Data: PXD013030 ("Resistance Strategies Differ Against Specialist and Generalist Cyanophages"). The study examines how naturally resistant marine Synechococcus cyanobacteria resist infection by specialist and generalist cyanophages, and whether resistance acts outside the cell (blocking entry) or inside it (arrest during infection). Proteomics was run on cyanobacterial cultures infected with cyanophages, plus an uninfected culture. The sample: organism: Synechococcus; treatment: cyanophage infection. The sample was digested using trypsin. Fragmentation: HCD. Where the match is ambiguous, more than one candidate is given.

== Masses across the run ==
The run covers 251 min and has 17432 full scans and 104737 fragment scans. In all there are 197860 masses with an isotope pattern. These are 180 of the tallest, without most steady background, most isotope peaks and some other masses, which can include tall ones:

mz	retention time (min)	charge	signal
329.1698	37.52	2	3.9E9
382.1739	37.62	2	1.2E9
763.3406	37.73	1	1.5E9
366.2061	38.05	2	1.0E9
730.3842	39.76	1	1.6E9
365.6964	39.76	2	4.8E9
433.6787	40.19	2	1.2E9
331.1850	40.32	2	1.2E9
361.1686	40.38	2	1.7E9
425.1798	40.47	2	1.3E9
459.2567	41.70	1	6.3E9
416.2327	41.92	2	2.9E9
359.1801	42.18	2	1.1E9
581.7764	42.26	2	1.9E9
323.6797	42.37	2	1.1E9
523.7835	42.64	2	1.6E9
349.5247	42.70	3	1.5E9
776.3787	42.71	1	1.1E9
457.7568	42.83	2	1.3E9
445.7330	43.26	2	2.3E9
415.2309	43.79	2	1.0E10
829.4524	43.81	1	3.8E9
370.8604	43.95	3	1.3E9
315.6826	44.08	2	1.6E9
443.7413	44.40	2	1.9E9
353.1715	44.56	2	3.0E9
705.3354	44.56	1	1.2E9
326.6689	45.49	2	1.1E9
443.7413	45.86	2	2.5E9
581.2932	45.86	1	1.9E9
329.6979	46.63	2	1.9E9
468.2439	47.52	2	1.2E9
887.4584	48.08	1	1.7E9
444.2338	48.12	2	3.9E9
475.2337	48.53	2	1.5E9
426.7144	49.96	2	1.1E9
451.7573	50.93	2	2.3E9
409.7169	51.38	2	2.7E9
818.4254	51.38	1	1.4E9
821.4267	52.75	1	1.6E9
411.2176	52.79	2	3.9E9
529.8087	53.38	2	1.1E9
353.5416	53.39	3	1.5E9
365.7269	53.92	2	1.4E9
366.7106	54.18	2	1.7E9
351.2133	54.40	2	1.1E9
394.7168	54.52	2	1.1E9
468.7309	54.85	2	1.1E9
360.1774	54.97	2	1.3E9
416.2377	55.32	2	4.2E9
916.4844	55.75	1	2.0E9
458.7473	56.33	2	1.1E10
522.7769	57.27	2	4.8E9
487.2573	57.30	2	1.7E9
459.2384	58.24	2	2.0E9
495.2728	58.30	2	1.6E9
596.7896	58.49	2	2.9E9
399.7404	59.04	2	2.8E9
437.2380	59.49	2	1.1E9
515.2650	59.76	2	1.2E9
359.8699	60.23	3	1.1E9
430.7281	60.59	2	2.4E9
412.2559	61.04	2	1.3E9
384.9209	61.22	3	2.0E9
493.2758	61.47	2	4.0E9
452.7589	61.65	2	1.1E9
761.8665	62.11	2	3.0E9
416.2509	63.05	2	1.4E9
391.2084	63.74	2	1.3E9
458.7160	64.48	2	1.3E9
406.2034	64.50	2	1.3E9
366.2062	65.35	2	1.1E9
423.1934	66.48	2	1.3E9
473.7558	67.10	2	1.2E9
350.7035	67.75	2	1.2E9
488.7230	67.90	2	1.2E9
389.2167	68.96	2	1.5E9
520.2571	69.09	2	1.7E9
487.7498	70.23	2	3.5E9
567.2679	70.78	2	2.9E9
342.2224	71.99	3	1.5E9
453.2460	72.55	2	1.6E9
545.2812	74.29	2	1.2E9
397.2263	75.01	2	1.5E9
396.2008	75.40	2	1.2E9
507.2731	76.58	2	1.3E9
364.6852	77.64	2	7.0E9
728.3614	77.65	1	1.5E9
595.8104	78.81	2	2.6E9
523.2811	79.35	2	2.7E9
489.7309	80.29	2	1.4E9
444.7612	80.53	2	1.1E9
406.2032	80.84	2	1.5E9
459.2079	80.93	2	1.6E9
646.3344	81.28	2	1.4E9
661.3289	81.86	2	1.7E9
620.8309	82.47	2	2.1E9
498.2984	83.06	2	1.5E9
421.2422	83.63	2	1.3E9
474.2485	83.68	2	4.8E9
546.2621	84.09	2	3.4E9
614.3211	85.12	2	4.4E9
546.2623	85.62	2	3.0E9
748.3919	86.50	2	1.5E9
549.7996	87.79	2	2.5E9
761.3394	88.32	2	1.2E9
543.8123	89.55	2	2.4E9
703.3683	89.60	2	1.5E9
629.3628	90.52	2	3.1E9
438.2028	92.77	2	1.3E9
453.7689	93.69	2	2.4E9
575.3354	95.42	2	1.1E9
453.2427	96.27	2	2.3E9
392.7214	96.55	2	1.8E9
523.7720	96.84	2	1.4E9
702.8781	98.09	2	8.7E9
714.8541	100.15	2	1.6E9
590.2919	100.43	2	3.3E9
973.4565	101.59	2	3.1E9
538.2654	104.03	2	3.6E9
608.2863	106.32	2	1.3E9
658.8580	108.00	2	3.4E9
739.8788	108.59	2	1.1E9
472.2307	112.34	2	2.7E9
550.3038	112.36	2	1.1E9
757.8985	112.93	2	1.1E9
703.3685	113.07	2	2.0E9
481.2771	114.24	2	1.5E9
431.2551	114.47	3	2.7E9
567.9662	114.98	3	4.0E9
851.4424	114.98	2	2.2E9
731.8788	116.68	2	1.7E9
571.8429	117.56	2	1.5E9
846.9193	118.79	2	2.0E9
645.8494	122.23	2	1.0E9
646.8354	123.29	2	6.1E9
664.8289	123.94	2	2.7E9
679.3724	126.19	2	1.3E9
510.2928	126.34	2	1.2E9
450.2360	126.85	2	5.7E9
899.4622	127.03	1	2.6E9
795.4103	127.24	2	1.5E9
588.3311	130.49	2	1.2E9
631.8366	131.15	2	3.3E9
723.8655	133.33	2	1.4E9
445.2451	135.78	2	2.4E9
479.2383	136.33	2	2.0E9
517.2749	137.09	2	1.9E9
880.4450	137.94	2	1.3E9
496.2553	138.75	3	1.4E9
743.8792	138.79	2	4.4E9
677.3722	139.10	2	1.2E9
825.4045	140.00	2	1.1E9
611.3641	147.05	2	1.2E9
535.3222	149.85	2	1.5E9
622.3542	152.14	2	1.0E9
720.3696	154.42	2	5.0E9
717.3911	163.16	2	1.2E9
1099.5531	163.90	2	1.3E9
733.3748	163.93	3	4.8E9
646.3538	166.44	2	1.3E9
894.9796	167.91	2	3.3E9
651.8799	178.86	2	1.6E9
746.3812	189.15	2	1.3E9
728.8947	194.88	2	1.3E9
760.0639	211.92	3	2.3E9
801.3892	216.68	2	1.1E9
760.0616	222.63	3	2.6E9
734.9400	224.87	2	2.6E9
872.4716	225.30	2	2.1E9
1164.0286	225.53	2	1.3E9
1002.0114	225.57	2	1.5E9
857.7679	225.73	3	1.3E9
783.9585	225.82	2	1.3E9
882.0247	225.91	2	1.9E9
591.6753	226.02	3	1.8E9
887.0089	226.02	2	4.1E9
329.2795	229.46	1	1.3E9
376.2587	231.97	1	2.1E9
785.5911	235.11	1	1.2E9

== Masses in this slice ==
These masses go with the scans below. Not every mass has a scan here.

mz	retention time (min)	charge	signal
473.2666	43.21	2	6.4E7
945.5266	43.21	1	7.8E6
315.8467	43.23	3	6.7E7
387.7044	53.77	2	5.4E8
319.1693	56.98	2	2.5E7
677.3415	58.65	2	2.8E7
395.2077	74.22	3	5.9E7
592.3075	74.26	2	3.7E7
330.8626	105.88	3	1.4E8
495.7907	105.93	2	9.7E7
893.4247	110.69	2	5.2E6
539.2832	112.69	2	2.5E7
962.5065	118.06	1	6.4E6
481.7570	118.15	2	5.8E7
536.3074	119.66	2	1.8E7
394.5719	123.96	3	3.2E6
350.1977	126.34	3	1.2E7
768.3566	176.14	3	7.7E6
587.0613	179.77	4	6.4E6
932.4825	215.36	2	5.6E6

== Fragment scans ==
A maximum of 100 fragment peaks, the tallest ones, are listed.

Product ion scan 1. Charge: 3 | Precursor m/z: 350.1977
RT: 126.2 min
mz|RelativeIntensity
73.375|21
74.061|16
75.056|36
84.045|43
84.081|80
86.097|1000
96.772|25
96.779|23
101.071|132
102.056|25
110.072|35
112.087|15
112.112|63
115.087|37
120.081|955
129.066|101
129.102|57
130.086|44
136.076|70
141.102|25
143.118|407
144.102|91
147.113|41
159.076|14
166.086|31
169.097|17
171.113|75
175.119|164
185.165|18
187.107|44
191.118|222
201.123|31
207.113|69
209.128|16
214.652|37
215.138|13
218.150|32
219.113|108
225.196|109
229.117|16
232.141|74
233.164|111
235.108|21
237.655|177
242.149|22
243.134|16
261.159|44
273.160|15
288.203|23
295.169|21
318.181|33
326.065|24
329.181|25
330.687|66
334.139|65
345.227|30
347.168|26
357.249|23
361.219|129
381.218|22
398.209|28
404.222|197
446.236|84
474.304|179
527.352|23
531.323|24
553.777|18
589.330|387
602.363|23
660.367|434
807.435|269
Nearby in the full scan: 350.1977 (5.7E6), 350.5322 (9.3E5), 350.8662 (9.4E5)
Labelled peaks: y1 = 175.119 | y2 = 361.219 | y3 = 474.304 | y3++ = 237.655 | y4 = 589.330 | y4++ = 295.169 | y5 = 660.367 | y5++ = 330.687 | y6 = 807.435 | y6++ = 404.222 | b2 = 129.066 | b3 = 242.149 | a2 = 101.071 | internal GI-CO = 143.118 | internal GI = 171.113 | internal FA-CO = 191.118 | internal DL-CO = 201.123 | internal FA = 219.113 | internal DL = 229.117 | internal IF-CO = 233.164 | internal IF = 261.159 | internal GIF = 318.181 | internal FAD = 334.139 | imm. L/I = 86.097 | imm. R-NH3 = 112.087 | imm. F = 120.081
Best match: AGIFADLK(+58.01)R
Estimated probability: 75%

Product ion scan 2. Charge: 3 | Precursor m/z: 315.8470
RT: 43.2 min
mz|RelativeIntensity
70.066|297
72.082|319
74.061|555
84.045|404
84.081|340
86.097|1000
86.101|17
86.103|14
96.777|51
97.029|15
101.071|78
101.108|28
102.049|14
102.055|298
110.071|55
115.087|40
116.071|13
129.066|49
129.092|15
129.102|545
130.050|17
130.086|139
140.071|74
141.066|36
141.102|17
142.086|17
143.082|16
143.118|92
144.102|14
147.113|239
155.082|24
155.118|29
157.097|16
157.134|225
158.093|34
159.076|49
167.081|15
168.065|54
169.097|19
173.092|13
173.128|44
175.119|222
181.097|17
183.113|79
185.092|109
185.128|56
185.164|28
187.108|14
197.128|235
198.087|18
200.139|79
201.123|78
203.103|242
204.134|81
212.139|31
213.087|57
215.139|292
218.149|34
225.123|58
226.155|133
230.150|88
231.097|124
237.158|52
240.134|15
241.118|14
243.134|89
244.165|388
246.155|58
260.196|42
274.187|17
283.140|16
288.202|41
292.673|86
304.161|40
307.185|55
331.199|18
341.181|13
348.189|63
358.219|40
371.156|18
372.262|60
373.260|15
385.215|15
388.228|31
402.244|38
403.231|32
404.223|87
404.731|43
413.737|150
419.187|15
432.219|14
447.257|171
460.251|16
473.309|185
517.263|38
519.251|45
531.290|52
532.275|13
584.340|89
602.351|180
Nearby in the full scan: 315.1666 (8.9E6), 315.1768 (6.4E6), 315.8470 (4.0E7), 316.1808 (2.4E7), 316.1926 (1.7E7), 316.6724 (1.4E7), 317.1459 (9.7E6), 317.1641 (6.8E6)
Labelled peaks: y1 = 147.113 | y1++ = 74.061 | y2 = 244.165 | y3 = 372.262 | y4 = 473.309 | y4++ = 237.158 | y5 = 602.351 | y6++ = 358.219 | b2 = 231.097 | y1-H2O = 129.102 | y1-NH3 = 130.086 | y2-H2O = 226.155 | y5-H2O = 584.340 | y5-H2O++ = 292.673 | y7-H2O++ = 413.737 | b2-H2O = 213.087 | a2 = 203.103 | imm. P = 70.066 | imm. E-H2O = 84.045 | imm. K-NH3 = 84.081 | imm. L/I = 86.097 | imm. K = 101.108 | imm. E = 102.055 | y3 isotope = 373.260
Best match: TELETKPK
Estimated probability: 99%

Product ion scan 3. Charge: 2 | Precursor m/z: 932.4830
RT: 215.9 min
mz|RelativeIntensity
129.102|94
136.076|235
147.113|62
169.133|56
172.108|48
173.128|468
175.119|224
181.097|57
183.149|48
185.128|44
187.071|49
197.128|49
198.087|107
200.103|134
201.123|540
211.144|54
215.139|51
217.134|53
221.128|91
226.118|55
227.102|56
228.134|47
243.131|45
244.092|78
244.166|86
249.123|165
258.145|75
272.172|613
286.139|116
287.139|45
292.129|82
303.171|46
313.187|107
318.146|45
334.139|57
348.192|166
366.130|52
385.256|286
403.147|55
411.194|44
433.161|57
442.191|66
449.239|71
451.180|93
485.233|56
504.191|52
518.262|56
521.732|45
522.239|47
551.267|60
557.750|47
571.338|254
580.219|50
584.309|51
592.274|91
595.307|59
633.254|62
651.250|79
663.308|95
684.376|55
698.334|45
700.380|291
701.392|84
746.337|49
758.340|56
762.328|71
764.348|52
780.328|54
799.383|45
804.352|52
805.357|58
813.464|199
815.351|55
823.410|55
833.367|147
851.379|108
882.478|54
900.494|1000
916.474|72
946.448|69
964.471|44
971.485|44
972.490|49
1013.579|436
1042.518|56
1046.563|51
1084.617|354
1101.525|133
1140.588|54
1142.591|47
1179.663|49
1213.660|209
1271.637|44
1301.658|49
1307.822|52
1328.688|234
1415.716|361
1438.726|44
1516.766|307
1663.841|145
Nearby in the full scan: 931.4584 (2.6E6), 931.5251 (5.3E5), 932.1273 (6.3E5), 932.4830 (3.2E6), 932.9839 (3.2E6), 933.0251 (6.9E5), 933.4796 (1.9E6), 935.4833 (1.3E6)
Labelled peaks: y1 = 175.119 | y2 = 272.172 | y3 = 385.256 | y4 = 571.338 | y5 = 700.380 | y6 = 813.464 | y7 = 900.494 | y8 = 1013.579 | y9 = 1084.617 | y10 = 1213.660 | y11 = 1328.688 | y12 = 1415.716 | y13 = 1516.766 | y14 = 1663.841 | b2 = 201.123 | b3 = 348.192 | b4 = 449.239 | b8 = 851.379 | b9 = 964.471 | y7-H2O = 882.478 | y14-H2O++ = 823.410 | b5-H2O = 518.262 | b7-H2O = 762.328 | b8-H2O = 833.367 | b9-H2O = 946.448 | a2 = 173.128 | internal LP-CO = 183.149 | internal AI = 185.128 | internal LP = 211.144 | internal LE-CO = 215.139 | internal FT-CO = 221.128 | internal LE = 243.131 | internal FT = 249.123 | internal SDEA = 403.147 | internal TSDE = 433.161 | internal FTSD = 451.180 | y5 isotope = 701.392
Best match: TVFTSDEAISLEWLPR
Estimated probability: 99%

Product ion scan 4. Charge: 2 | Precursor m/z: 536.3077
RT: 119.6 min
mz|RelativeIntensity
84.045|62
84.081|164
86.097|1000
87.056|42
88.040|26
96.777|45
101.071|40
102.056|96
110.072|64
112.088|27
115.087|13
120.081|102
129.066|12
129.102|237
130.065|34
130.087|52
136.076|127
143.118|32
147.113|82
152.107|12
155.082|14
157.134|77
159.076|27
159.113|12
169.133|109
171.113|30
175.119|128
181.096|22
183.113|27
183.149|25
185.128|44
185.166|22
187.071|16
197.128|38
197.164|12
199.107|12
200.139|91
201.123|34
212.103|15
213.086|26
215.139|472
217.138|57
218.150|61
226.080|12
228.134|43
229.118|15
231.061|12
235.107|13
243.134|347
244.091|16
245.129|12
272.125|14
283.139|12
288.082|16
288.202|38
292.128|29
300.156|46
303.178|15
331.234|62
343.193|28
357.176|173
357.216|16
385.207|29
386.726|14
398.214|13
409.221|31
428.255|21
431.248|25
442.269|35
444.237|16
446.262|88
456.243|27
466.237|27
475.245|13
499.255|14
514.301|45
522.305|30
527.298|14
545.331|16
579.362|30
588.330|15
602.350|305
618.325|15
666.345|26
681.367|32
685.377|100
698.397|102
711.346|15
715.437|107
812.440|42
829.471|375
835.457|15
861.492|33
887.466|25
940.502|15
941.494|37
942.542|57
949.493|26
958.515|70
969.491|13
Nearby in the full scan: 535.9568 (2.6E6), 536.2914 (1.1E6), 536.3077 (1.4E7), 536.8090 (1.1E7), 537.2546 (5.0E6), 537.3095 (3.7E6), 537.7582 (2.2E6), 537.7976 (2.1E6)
Labelled peaks: y1 = 147.113 | y2 = 218.150 | y3 = 331.234 | y4 = 446.262 | y5 = 545.331 | y6 = 602.350 | y7 = 715.437 | y8 = 829.471 | y9 = 958.515 | b2 = 243.134 | b3 = 357.176 | y1-H2O = 129.102 | y1-NH3 = 130.087 | y2-H2O = 200.139 | y2-NH3 = 201.123 | y4-H2O = 428.255 | y9-H2O = 940.502 | y9-NH3 = 941.494 | a2 = 215.139 | internal LG-CO = 143.118 | internal LA-CO = 157.134 | internal LG = 171.113 | internal LA = 185.128 | internal EN-H2O = 226.080 | internal NL = 228.134 | internal DL = 229.118 | internal EN = 244.091 | internal GVD = 272.125 | internal DLA = 300.156 | internal LGVD = 385.207 | imm. E-H2O = 84.045 | imm. K-NH3 = 84.081 | imm. L/I = 86.097 | imm. N = 87.056 | imm. D = 88.040 | imm. E = 102.056
Best match: LENLGVDLAK
Estimated probability: 99%

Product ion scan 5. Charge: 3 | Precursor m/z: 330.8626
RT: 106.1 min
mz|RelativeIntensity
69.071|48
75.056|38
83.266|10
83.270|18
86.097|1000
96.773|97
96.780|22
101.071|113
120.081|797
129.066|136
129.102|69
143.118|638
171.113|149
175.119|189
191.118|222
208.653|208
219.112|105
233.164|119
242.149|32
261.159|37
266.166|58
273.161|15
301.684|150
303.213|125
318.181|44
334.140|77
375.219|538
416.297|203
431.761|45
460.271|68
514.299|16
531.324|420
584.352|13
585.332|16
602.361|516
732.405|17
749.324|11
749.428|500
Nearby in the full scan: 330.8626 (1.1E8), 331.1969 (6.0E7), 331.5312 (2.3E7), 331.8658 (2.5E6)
Labelled peaks: y1 = 175.119 | y2 = 303.213 | y3 = 416.297 | y3++ = 208.653 | y4 = 531.324 | y4++ = 266.166 | y5 = 602.361 | y5++ = 301.684 | y6 = 749.428 | y6++ = 375.219 | y7++ = 431.761 | b2 = 129.066 | b3 = 242.149 | y4-NH3 = 514.299 | y5-H2O = 584.352 | y5-NH3 = 585.332 | y6-NH3 = 732.405 | a2 = 101.071 | internal GI-CO = 143.118 | internal GI = 171.113 | internal FA-CO = 191.118 | internal FA = 219.112 | internal IF-CO = 233.164 | internal IF = 261.159 | internal GIF = 318.181 | internal FAD = 334.140 | imm. L/I = 86.097 | imm. F = 120.081
Best match: AGIFADLKR
Estimated probability: 99%

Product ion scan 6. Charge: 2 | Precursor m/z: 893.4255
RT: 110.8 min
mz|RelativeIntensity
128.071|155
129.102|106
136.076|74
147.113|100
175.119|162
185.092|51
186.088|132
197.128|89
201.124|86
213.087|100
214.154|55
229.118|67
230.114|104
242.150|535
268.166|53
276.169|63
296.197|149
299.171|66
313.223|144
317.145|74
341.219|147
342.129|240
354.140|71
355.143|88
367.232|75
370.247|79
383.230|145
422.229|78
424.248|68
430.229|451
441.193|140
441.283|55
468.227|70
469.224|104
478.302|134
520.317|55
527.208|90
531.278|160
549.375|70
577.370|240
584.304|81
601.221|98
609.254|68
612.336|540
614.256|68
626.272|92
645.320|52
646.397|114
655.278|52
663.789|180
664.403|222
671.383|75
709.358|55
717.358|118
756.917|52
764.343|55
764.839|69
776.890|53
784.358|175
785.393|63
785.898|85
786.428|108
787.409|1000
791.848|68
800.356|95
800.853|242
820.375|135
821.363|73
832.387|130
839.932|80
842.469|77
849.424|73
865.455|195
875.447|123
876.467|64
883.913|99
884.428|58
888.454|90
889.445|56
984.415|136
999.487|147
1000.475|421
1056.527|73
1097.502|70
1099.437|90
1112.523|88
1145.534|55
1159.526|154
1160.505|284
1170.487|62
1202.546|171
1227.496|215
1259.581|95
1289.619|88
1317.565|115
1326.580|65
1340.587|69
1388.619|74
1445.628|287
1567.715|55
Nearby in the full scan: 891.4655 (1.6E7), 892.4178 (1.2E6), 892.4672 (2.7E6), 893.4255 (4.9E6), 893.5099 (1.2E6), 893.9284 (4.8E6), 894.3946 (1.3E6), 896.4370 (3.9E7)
Labelled peaks: y10 = 1145.534 | y11 = 1202.546 | y12 = 1317.565 | y13 = 1388.619 | y14 = 1445.628 | b3 = 242.150 | b4 = 341.219 | b7 = 584.304 | b14 = 1289.619 | b14++ = 645.320 | b16 = 1567.715 | b16++ = 784.358 | y2-H2O = 201.124 | y15-NH3++ = 764.343 | y16-H2O++ = 820.375 | b17-NH3++ = 832.387 | a3 = 214.154 | a4 = 313.223 | precursor-H2O++ = 884.428 | imm. Y = 136.076 | y15-NH3++ isotope = 764.839
Best match: AGIVGADGPTHQGQYDIS
Estimated probability: 90%

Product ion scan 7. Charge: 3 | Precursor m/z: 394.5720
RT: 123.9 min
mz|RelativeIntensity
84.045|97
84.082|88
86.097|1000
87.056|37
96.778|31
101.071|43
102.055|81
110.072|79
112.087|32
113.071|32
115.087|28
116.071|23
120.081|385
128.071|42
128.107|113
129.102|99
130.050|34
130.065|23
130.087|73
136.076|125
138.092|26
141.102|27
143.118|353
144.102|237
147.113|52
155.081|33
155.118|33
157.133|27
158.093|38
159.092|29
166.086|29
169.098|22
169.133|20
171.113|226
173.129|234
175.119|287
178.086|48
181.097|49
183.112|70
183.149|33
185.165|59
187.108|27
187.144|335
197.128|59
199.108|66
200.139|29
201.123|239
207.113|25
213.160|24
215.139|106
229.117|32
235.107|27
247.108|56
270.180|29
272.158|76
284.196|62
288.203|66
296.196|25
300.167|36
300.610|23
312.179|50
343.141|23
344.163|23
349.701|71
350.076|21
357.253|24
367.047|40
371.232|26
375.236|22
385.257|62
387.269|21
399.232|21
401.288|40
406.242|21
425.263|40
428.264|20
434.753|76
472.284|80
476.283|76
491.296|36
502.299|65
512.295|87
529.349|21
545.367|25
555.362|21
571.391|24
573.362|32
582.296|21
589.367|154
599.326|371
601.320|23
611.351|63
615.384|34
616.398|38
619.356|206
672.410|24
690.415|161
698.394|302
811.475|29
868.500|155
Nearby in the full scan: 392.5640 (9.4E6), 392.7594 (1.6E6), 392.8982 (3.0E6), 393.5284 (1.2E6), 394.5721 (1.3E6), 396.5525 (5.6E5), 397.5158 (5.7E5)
Labelled peaks: y1 = 175.119 | y2 = 312.179 | y3 = 425.263 | y4 = 512.295 | y5 = 599.326 | y5++ = 300.167 | y6 = 698.394 | y6++ = 349.701 | y7 = 811.475 | y7++ = 406.242 | y8 = 868.500 | y8++ = 434.753 | y9++ = 491.296 | b2 = 201.123 | b4 = 371.232 | y1-NH3 = 158.093 | y5-NH3 = 582.296 | b2-H2O = 183.112 | b3-H2O = 296.196 | a2 = 173.129 | internal GIV = 270.180 | internal TLG = 272.158 | internal LGI = 284.196 | imm. L/I = 86.097 | imm. H = 110.072 | imm. R-NH3 = 112.087
Best match: VTLGIVSSLHR
Estimated probability: 99%

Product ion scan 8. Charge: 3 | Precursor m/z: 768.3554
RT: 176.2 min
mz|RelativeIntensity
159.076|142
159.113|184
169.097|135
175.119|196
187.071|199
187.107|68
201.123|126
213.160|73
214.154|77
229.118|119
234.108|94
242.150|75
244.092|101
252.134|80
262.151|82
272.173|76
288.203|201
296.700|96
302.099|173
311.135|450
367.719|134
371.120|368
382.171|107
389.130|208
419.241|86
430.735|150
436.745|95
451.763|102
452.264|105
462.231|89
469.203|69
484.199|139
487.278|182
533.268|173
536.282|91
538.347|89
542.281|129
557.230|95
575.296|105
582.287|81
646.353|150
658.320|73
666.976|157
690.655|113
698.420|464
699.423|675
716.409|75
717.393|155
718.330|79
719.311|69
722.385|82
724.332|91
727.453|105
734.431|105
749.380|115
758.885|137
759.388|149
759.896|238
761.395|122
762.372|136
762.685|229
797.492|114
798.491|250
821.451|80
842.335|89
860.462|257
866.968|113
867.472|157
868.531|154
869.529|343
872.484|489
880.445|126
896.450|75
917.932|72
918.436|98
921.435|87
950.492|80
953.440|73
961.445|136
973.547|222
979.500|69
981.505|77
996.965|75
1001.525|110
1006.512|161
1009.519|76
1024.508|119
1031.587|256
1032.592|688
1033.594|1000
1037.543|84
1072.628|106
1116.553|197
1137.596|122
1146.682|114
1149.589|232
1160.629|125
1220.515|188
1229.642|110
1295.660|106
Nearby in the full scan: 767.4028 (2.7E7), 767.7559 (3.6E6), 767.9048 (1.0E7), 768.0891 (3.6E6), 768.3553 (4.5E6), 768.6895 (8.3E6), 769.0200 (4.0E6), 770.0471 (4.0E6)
Labelled peaks: nothing assigned
Best match: unknown

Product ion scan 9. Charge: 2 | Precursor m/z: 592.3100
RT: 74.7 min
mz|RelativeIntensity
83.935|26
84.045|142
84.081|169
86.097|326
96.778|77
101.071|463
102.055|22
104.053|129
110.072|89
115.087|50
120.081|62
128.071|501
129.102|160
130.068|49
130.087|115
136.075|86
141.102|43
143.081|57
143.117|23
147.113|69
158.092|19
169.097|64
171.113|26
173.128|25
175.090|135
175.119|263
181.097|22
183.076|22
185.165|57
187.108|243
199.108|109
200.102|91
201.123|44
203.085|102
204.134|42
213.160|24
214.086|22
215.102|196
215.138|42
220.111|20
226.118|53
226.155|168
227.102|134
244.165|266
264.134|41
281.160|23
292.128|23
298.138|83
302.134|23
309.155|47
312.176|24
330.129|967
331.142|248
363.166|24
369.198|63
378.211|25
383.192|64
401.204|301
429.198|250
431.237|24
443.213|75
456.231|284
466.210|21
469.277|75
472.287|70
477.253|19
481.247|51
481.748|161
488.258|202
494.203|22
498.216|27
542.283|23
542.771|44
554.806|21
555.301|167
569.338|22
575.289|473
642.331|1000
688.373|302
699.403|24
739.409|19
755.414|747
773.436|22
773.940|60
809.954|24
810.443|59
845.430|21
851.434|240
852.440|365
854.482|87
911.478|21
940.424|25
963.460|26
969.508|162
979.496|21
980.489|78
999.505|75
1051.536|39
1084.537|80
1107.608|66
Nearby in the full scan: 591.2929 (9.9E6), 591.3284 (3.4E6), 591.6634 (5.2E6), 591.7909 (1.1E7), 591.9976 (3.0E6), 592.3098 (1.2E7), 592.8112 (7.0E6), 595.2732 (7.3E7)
Labelled peaks: y1 = 175.119 | y2 = 312.176 | y3 = 369.198 | y4 = 456.231 | y5 = 555.301 | y6 = 642.331 | y7 = 755.414 | y7++ = 378.211 | y8 = 854.482 | y9 = 969.508 | y10 = 1084.537 | y10++ = 542.771 | b2 = 215.102 | b3 = 330.129 | b4 = 429.198 | b5 = 542.283 | y1-NH3 = 158.092 | a2 = 187.108 | a3 = 302.134 | a4 = 401.204 | internal IS-CO = 173.128 | internal VI-CO = 185.165 | internal IS = 201.123 | internal VI = 213.160 | internal DDVI = 443.213 | imm. L/I = 86.097 | imm. H = 110.072
Best match: VDDVISVSGHR
Estimated probability: 99%

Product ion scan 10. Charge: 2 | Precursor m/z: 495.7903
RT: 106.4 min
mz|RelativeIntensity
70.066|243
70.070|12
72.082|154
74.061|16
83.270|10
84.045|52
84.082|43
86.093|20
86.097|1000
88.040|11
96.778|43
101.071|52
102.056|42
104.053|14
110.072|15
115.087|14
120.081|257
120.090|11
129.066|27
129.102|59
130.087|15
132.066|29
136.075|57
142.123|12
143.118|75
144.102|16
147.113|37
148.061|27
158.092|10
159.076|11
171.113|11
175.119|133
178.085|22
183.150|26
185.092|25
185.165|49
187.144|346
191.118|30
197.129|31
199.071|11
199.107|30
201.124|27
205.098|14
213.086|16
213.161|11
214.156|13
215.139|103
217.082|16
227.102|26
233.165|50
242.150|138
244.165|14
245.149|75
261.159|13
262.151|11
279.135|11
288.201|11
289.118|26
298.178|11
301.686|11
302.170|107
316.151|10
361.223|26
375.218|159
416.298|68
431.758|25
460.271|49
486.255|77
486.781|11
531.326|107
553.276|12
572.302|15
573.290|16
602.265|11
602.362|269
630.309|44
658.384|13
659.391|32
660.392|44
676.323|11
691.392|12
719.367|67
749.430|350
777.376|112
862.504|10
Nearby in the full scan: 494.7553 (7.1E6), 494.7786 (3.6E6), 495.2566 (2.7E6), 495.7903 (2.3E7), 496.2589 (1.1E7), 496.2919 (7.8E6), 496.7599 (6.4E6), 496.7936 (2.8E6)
Same neutral mass as scan 5, at another charge and at about the same time. Recurring here: scan 5's y1, y3, y4, y5, y5++, y6, y6++ and y7++.
Labelled peaks: y1 = 175.119 | y3 = 416.298 | y4 = 531.326 | y5 = 602.362 | y5++ = 301.686 | y6 = 749.430 | y6++ = 375.218 | y7++ = 431.758 | b2 = 129.066 | b3 = 242.150 | y1-NH3 = 158.092 | a2 = 101.071 | a3 = 214.156 | precursor-H2O++ = 486.781 | internal GI-CO = 143.118 | internal GI = 171.113 | internal IF-CO = 233.165 | internal IF = 261.159 | imm. K-NH3 = 84.082 | imm. L/I = 86.097 | imm. D = 88.040 | imm. F = 120.081
Best match: AGIFADLKR
Estimated probability: 99%

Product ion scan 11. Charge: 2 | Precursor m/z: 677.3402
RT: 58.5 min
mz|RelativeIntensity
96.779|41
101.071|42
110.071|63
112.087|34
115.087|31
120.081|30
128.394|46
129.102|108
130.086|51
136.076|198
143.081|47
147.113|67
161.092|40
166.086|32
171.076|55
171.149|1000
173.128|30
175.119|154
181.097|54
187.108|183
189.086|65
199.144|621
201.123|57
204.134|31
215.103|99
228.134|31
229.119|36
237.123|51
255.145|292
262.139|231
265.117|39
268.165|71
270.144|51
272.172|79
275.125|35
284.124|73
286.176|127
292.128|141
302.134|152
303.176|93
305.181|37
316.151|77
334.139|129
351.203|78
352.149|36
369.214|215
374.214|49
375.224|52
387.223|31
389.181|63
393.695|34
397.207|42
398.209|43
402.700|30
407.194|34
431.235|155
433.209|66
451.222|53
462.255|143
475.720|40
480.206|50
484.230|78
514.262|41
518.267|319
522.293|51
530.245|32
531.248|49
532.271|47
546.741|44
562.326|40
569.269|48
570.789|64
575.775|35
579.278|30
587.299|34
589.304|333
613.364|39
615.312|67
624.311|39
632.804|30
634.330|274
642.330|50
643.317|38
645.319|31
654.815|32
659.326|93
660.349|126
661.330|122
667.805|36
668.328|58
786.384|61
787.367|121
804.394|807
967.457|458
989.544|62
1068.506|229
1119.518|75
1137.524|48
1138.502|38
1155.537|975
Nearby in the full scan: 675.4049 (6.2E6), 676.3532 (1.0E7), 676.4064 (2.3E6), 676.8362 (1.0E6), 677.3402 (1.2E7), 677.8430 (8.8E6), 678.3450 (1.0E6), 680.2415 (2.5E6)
Labelled peaks: y1 = 175.119 | y3 = 303.176 | y4 = 374.214 | y5 = 431.235 | y6 = 518.267 | y7 = 589.304 | y9 = 804.394 | y9++ = 402.700 | y10 = 967.457 | y10++ = 484.230 | y11 = 1068.506 | y12 = 1155.537 | b2 = 199.144 | b3 = 286.176 | b4 = 387.223 | y9-H2O = 786.384 | y9-NH3 = 787.367 | y9-H2O++ = 393.695 | y10-NH3++ = 475.720 | y12-H2O = 1137.524 | y12-NH3 = 1138.502 | y12-H2O++ = 569.269 | b3-H2O = 268.165 | b4-H2O = 369.214 | b5-H2O = 532.271 | a2 = 171.149 | precursor-H2O++ = 668.328 | internal ST-CO = 161.092 | internal ST-H2O = 171.076 | internal VS = 187.108 | internal ST = 189.086 | internal TY-CO = 237.123 | internal TY = 265.117 | internal YQ = 292.128 | internal STY-H2O = 334.139 | internal STY = 352.149 | internal VSTY = 451.222 | internal STYQ = 480.206 | imm. Q = 101.071 | imm. R-NH3 = 112.087 | imm. Y = 136.076
Best match: VVSTYQSASGAGAR
Estimated probability: 99%

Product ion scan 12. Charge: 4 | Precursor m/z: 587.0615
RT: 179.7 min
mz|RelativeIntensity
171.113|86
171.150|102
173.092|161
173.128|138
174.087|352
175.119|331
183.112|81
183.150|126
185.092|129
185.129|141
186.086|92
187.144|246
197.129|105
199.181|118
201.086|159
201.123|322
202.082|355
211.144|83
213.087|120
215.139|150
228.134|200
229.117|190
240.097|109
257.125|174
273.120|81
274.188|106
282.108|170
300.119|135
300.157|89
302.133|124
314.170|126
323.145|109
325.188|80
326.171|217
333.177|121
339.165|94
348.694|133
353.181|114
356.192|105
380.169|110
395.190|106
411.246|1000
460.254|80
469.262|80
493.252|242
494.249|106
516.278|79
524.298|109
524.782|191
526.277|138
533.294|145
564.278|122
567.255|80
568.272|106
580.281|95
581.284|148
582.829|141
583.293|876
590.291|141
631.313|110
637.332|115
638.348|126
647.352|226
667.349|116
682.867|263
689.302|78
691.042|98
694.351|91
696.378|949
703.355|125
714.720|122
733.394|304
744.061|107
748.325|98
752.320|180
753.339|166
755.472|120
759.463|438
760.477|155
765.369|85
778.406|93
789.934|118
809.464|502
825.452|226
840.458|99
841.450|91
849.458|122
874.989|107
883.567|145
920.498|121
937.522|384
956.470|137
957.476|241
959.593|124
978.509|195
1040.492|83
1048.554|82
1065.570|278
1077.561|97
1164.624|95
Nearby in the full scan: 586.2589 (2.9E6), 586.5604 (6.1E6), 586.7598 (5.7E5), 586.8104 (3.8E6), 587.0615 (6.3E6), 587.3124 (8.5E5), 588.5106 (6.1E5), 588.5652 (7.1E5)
Labelled peaks: y2 = 274.188 | y3 = 411.246 | y4 = 526.277 | y5 = 583.293 | y6 = 696.378 | y6++ = 348.694 | y7 = 809.464 | y8 = 937.522 | y8++ = 469.262 | y9++ = 533.294 | y10++ = 582.829 | y11++ = 647.352 | y12++ = 682.867 | y13++ = 733.394 | y14++ = 789.934 | y15++ = 825.452 | y8-NH3 = 920.498 | y8-H2O++ = 460.254 | y9-NH3 = 1048.554 | y9-NH3++ = 524.782 | y11-H2O++ = 638.348 | internal AGQ = 257.125 | internal DIA = 300.157 | internal TAE = 302.133 | internal VQQ = 356.192
Best match: NPAGQDIALTAEVQQLLGDHRV
Estimated probability: 99%

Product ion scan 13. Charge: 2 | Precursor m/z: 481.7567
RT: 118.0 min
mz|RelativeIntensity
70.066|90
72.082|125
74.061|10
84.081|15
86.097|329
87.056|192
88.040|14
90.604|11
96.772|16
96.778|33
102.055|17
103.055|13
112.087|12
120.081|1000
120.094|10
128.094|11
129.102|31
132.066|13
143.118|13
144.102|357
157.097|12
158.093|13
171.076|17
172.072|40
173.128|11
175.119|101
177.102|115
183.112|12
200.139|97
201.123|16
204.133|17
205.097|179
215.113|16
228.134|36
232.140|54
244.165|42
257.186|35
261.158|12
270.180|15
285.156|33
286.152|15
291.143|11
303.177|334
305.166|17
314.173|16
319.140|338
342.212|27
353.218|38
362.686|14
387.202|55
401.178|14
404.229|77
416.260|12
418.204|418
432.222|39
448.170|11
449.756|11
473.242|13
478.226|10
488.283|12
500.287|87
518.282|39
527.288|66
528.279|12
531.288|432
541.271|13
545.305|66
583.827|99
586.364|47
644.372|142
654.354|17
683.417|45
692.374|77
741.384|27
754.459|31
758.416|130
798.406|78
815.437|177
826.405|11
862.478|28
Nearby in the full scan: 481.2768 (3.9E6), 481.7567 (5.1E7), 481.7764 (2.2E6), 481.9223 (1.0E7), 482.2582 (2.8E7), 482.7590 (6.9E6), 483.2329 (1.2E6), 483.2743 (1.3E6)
Labelled peaks: y1 = 175.119 | y2 = 232.140 | y3 = 303.177 | y4 = 418.204 | y5 = 531.288 | y6 = 644.372 | y7 = 758.416 | y8 = 815.437 | b2 = 205.097 | b3 = 319.140 | b4 = 432.222 | b5 = 545.305 | y1-NH3 = 158.093 | y2-NH3 = 215.113 | y3-NH3 = 286.152 | y4-NH3 = 401.178 | y6-NH3++ = 314.173 | y7-NH3 = 741.384 | y8-NH3 = 798.406 | b5-NH3 = 528.279 | a2 = 177.102 | a3 = 291.143 | a4 = 404.229 | precursor-NH3++ = 473.242 | internal GN = 172.072 | internal NL-CO = 200.139 | internal NL = 228.134 | internal GNL = 285.156 | imm. L/I = 86.097 | imm. N = 87.056 | imm. D = 88.040 | imm. R-NH3 = 112.087 | imm. F = 120.081
Best match: FGNLLDAGR
Estimated probability: 99%

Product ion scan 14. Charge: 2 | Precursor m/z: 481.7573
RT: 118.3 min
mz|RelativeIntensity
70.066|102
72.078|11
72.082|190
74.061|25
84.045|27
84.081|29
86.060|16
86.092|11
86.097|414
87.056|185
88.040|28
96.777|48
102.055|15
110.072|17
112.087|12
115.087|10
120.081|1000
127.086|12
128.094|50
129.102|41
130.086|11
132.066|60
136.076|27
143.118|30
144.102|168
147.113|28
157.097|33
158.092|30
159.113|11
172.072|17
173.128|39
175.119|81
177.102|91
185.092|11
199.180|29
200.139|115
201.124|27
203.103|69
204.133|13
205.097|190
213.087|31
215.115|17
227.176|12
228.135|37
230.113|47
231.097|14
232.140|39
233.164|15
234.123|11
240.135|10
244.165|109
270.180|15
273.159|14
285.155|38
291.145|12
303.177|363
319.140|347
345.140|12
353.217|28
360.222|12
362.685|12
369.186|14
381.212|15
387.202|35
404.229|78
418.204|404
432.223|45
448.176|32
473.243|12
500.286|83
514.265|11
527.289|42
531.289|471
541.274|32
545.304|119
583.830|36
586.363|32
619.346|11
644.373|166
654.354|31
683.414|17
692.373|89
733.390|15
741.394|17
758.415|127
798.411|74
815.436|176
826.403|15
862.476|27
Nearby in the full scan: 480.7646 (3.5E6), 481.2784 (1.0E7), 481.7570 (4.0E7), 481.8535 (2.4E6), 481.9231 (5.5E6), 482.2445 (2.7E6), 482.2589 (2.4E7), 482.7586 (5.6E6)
The same precursor as scan 13 and at about the same time. Recurring here: scan 13's y1, y2, y3, y4, y5, y6, y7 and y8.
Labelled peaks: y1 = 175.119 | y2 = 232.140 | y3 = 303.177 | y4 = 418.204 | y5 = 531.289 | y6 = 644.373 | y7 = 758.415 | y8 = 815.436 | b2 = 205.097 | b3 = 319.140 | b4 = 432.223 | b5 = 545.304 | y1-NH3 = 158.092 | y2-NH3 = 215.115 | y5-NH3 = 514.265 | y7-NH3 = 741.394 | y8-NH3 = 798.411 | a2 = 177.102 | a3 = 291.145 | a4 = 404.229 | precursor-NH3++ = 473.243 | internal GN = 172.072 | internal LL-CO = 199.180 | internal NL-CO = 200.139 | internal LL = 227.176 | internal NL = 228.135 | internal GNL = 285.155 | imm. L/I = 86.097 | imm. N = 87.056 | imm. D = 88.040 | imm. R-NH3 = 112.087 | imm. F = 120.081
Best match: FGNLLDAGR
Estimated probability: 99%

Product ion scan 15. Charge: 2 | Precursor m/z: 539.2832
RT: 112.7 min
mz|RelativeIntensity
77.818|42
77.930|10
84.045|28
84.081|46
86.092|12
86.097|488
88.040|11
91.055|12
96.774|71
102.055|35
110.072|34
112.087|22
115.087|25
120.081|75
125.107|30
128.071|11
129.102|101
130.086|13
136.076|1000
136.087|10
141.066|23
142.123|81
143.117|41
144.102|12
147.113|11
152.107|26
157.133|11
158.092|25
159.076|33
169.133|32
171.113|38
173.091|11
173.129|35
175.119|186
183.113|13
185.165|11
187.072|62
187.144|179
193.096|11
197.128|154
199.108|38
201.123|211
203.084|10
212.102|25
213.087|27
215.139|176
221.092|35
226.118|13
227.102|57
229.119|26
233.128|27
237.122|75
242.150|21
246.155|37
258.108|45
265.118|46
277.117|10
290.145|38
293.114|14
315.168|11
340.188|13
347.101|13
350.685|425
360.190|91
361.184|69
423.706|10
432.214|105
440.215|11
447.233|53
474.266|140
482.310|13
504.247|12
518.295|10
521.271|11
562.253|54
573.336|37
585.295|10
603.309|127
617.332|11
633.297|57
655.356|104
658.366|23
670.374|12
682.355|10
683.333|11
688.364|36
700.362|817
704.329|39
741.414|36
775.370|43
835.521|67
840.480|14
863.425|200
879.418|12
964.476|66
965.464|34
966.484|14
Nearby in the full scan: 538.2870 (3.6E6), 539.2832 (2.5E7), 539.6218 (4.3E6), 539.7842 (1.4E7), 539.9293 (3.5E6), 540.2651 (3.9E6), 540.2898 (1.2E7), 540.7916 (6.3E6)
Labelled peaks: y1 = 175.119 | y2 = 290.145 | y3 = 361.184 | y4 = 474.266 | y5 = 603.309 | y6 = 700.362 | y6++ = 350.685 | y7 = 863.425 | y7++ = 432.214 | y8 = 964.476 | b2 = 215.139 | y1-NH3 = 158.092 | y5-H2O = 585.295 | y6-H2O = 682.355 | y6-NH3 = 683.333 | y7-NH3++ = 423.706 | b2-H2O = 197.128 | b3-H2O = 360.190 | a2 = 187.144 | internal AD-CO = 159.076 | internal AD = 187.072 | internal PE-CO = 199.108 | internal PE = 227.102 | internal TY-CO = 237.122 | internal TY = 265.118 | internal PEL = 340.188 | imm. E-H2O = 84.045 | imm. L/I = 86.097 | imm. D = 88.040 | imm. E = 102.055 | imm. R-NH3 = 112.087 | imm. Y = 136.076 | y8 isotope = 965.464
Best match: LTYPELADR
Estimated probability: 99%

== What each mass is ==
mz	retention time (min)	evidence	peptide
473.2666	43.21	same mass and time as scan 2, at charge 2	TELETKPK
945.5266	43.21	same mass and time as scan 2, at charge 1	TELETKPK
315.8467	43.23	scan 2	TELETKPK
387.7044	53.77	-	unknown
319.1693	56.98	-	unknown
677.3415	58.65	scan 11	VVSTYQSASGAGAR
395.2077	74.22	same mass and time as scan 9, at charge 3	VDDVISVSGHR
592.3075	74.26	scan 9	VDDVISVSGHR
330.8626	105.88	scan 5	AGIFADLKR
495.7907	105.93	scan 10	AGIFADLKR
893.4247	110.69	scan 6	AGIVGADGPTHQGQYDIS
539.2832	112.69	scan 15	LTYPELADR
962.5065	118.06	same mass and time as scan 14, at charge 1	FGNLLDAGR
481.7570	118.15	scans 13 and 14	FGNLLDAGR
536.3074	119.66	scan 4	LENLGVDLAK
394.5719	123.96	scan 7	VTLGIVSSLHR
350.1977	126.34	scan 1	AGIFADLK(+58.01)R (uncertain)
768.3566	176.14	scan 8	unknown
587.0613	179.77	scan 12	NPAGQDIALTAEVQQLLGDHRV
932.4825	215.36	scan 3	TVFTSDEAISLEWLPR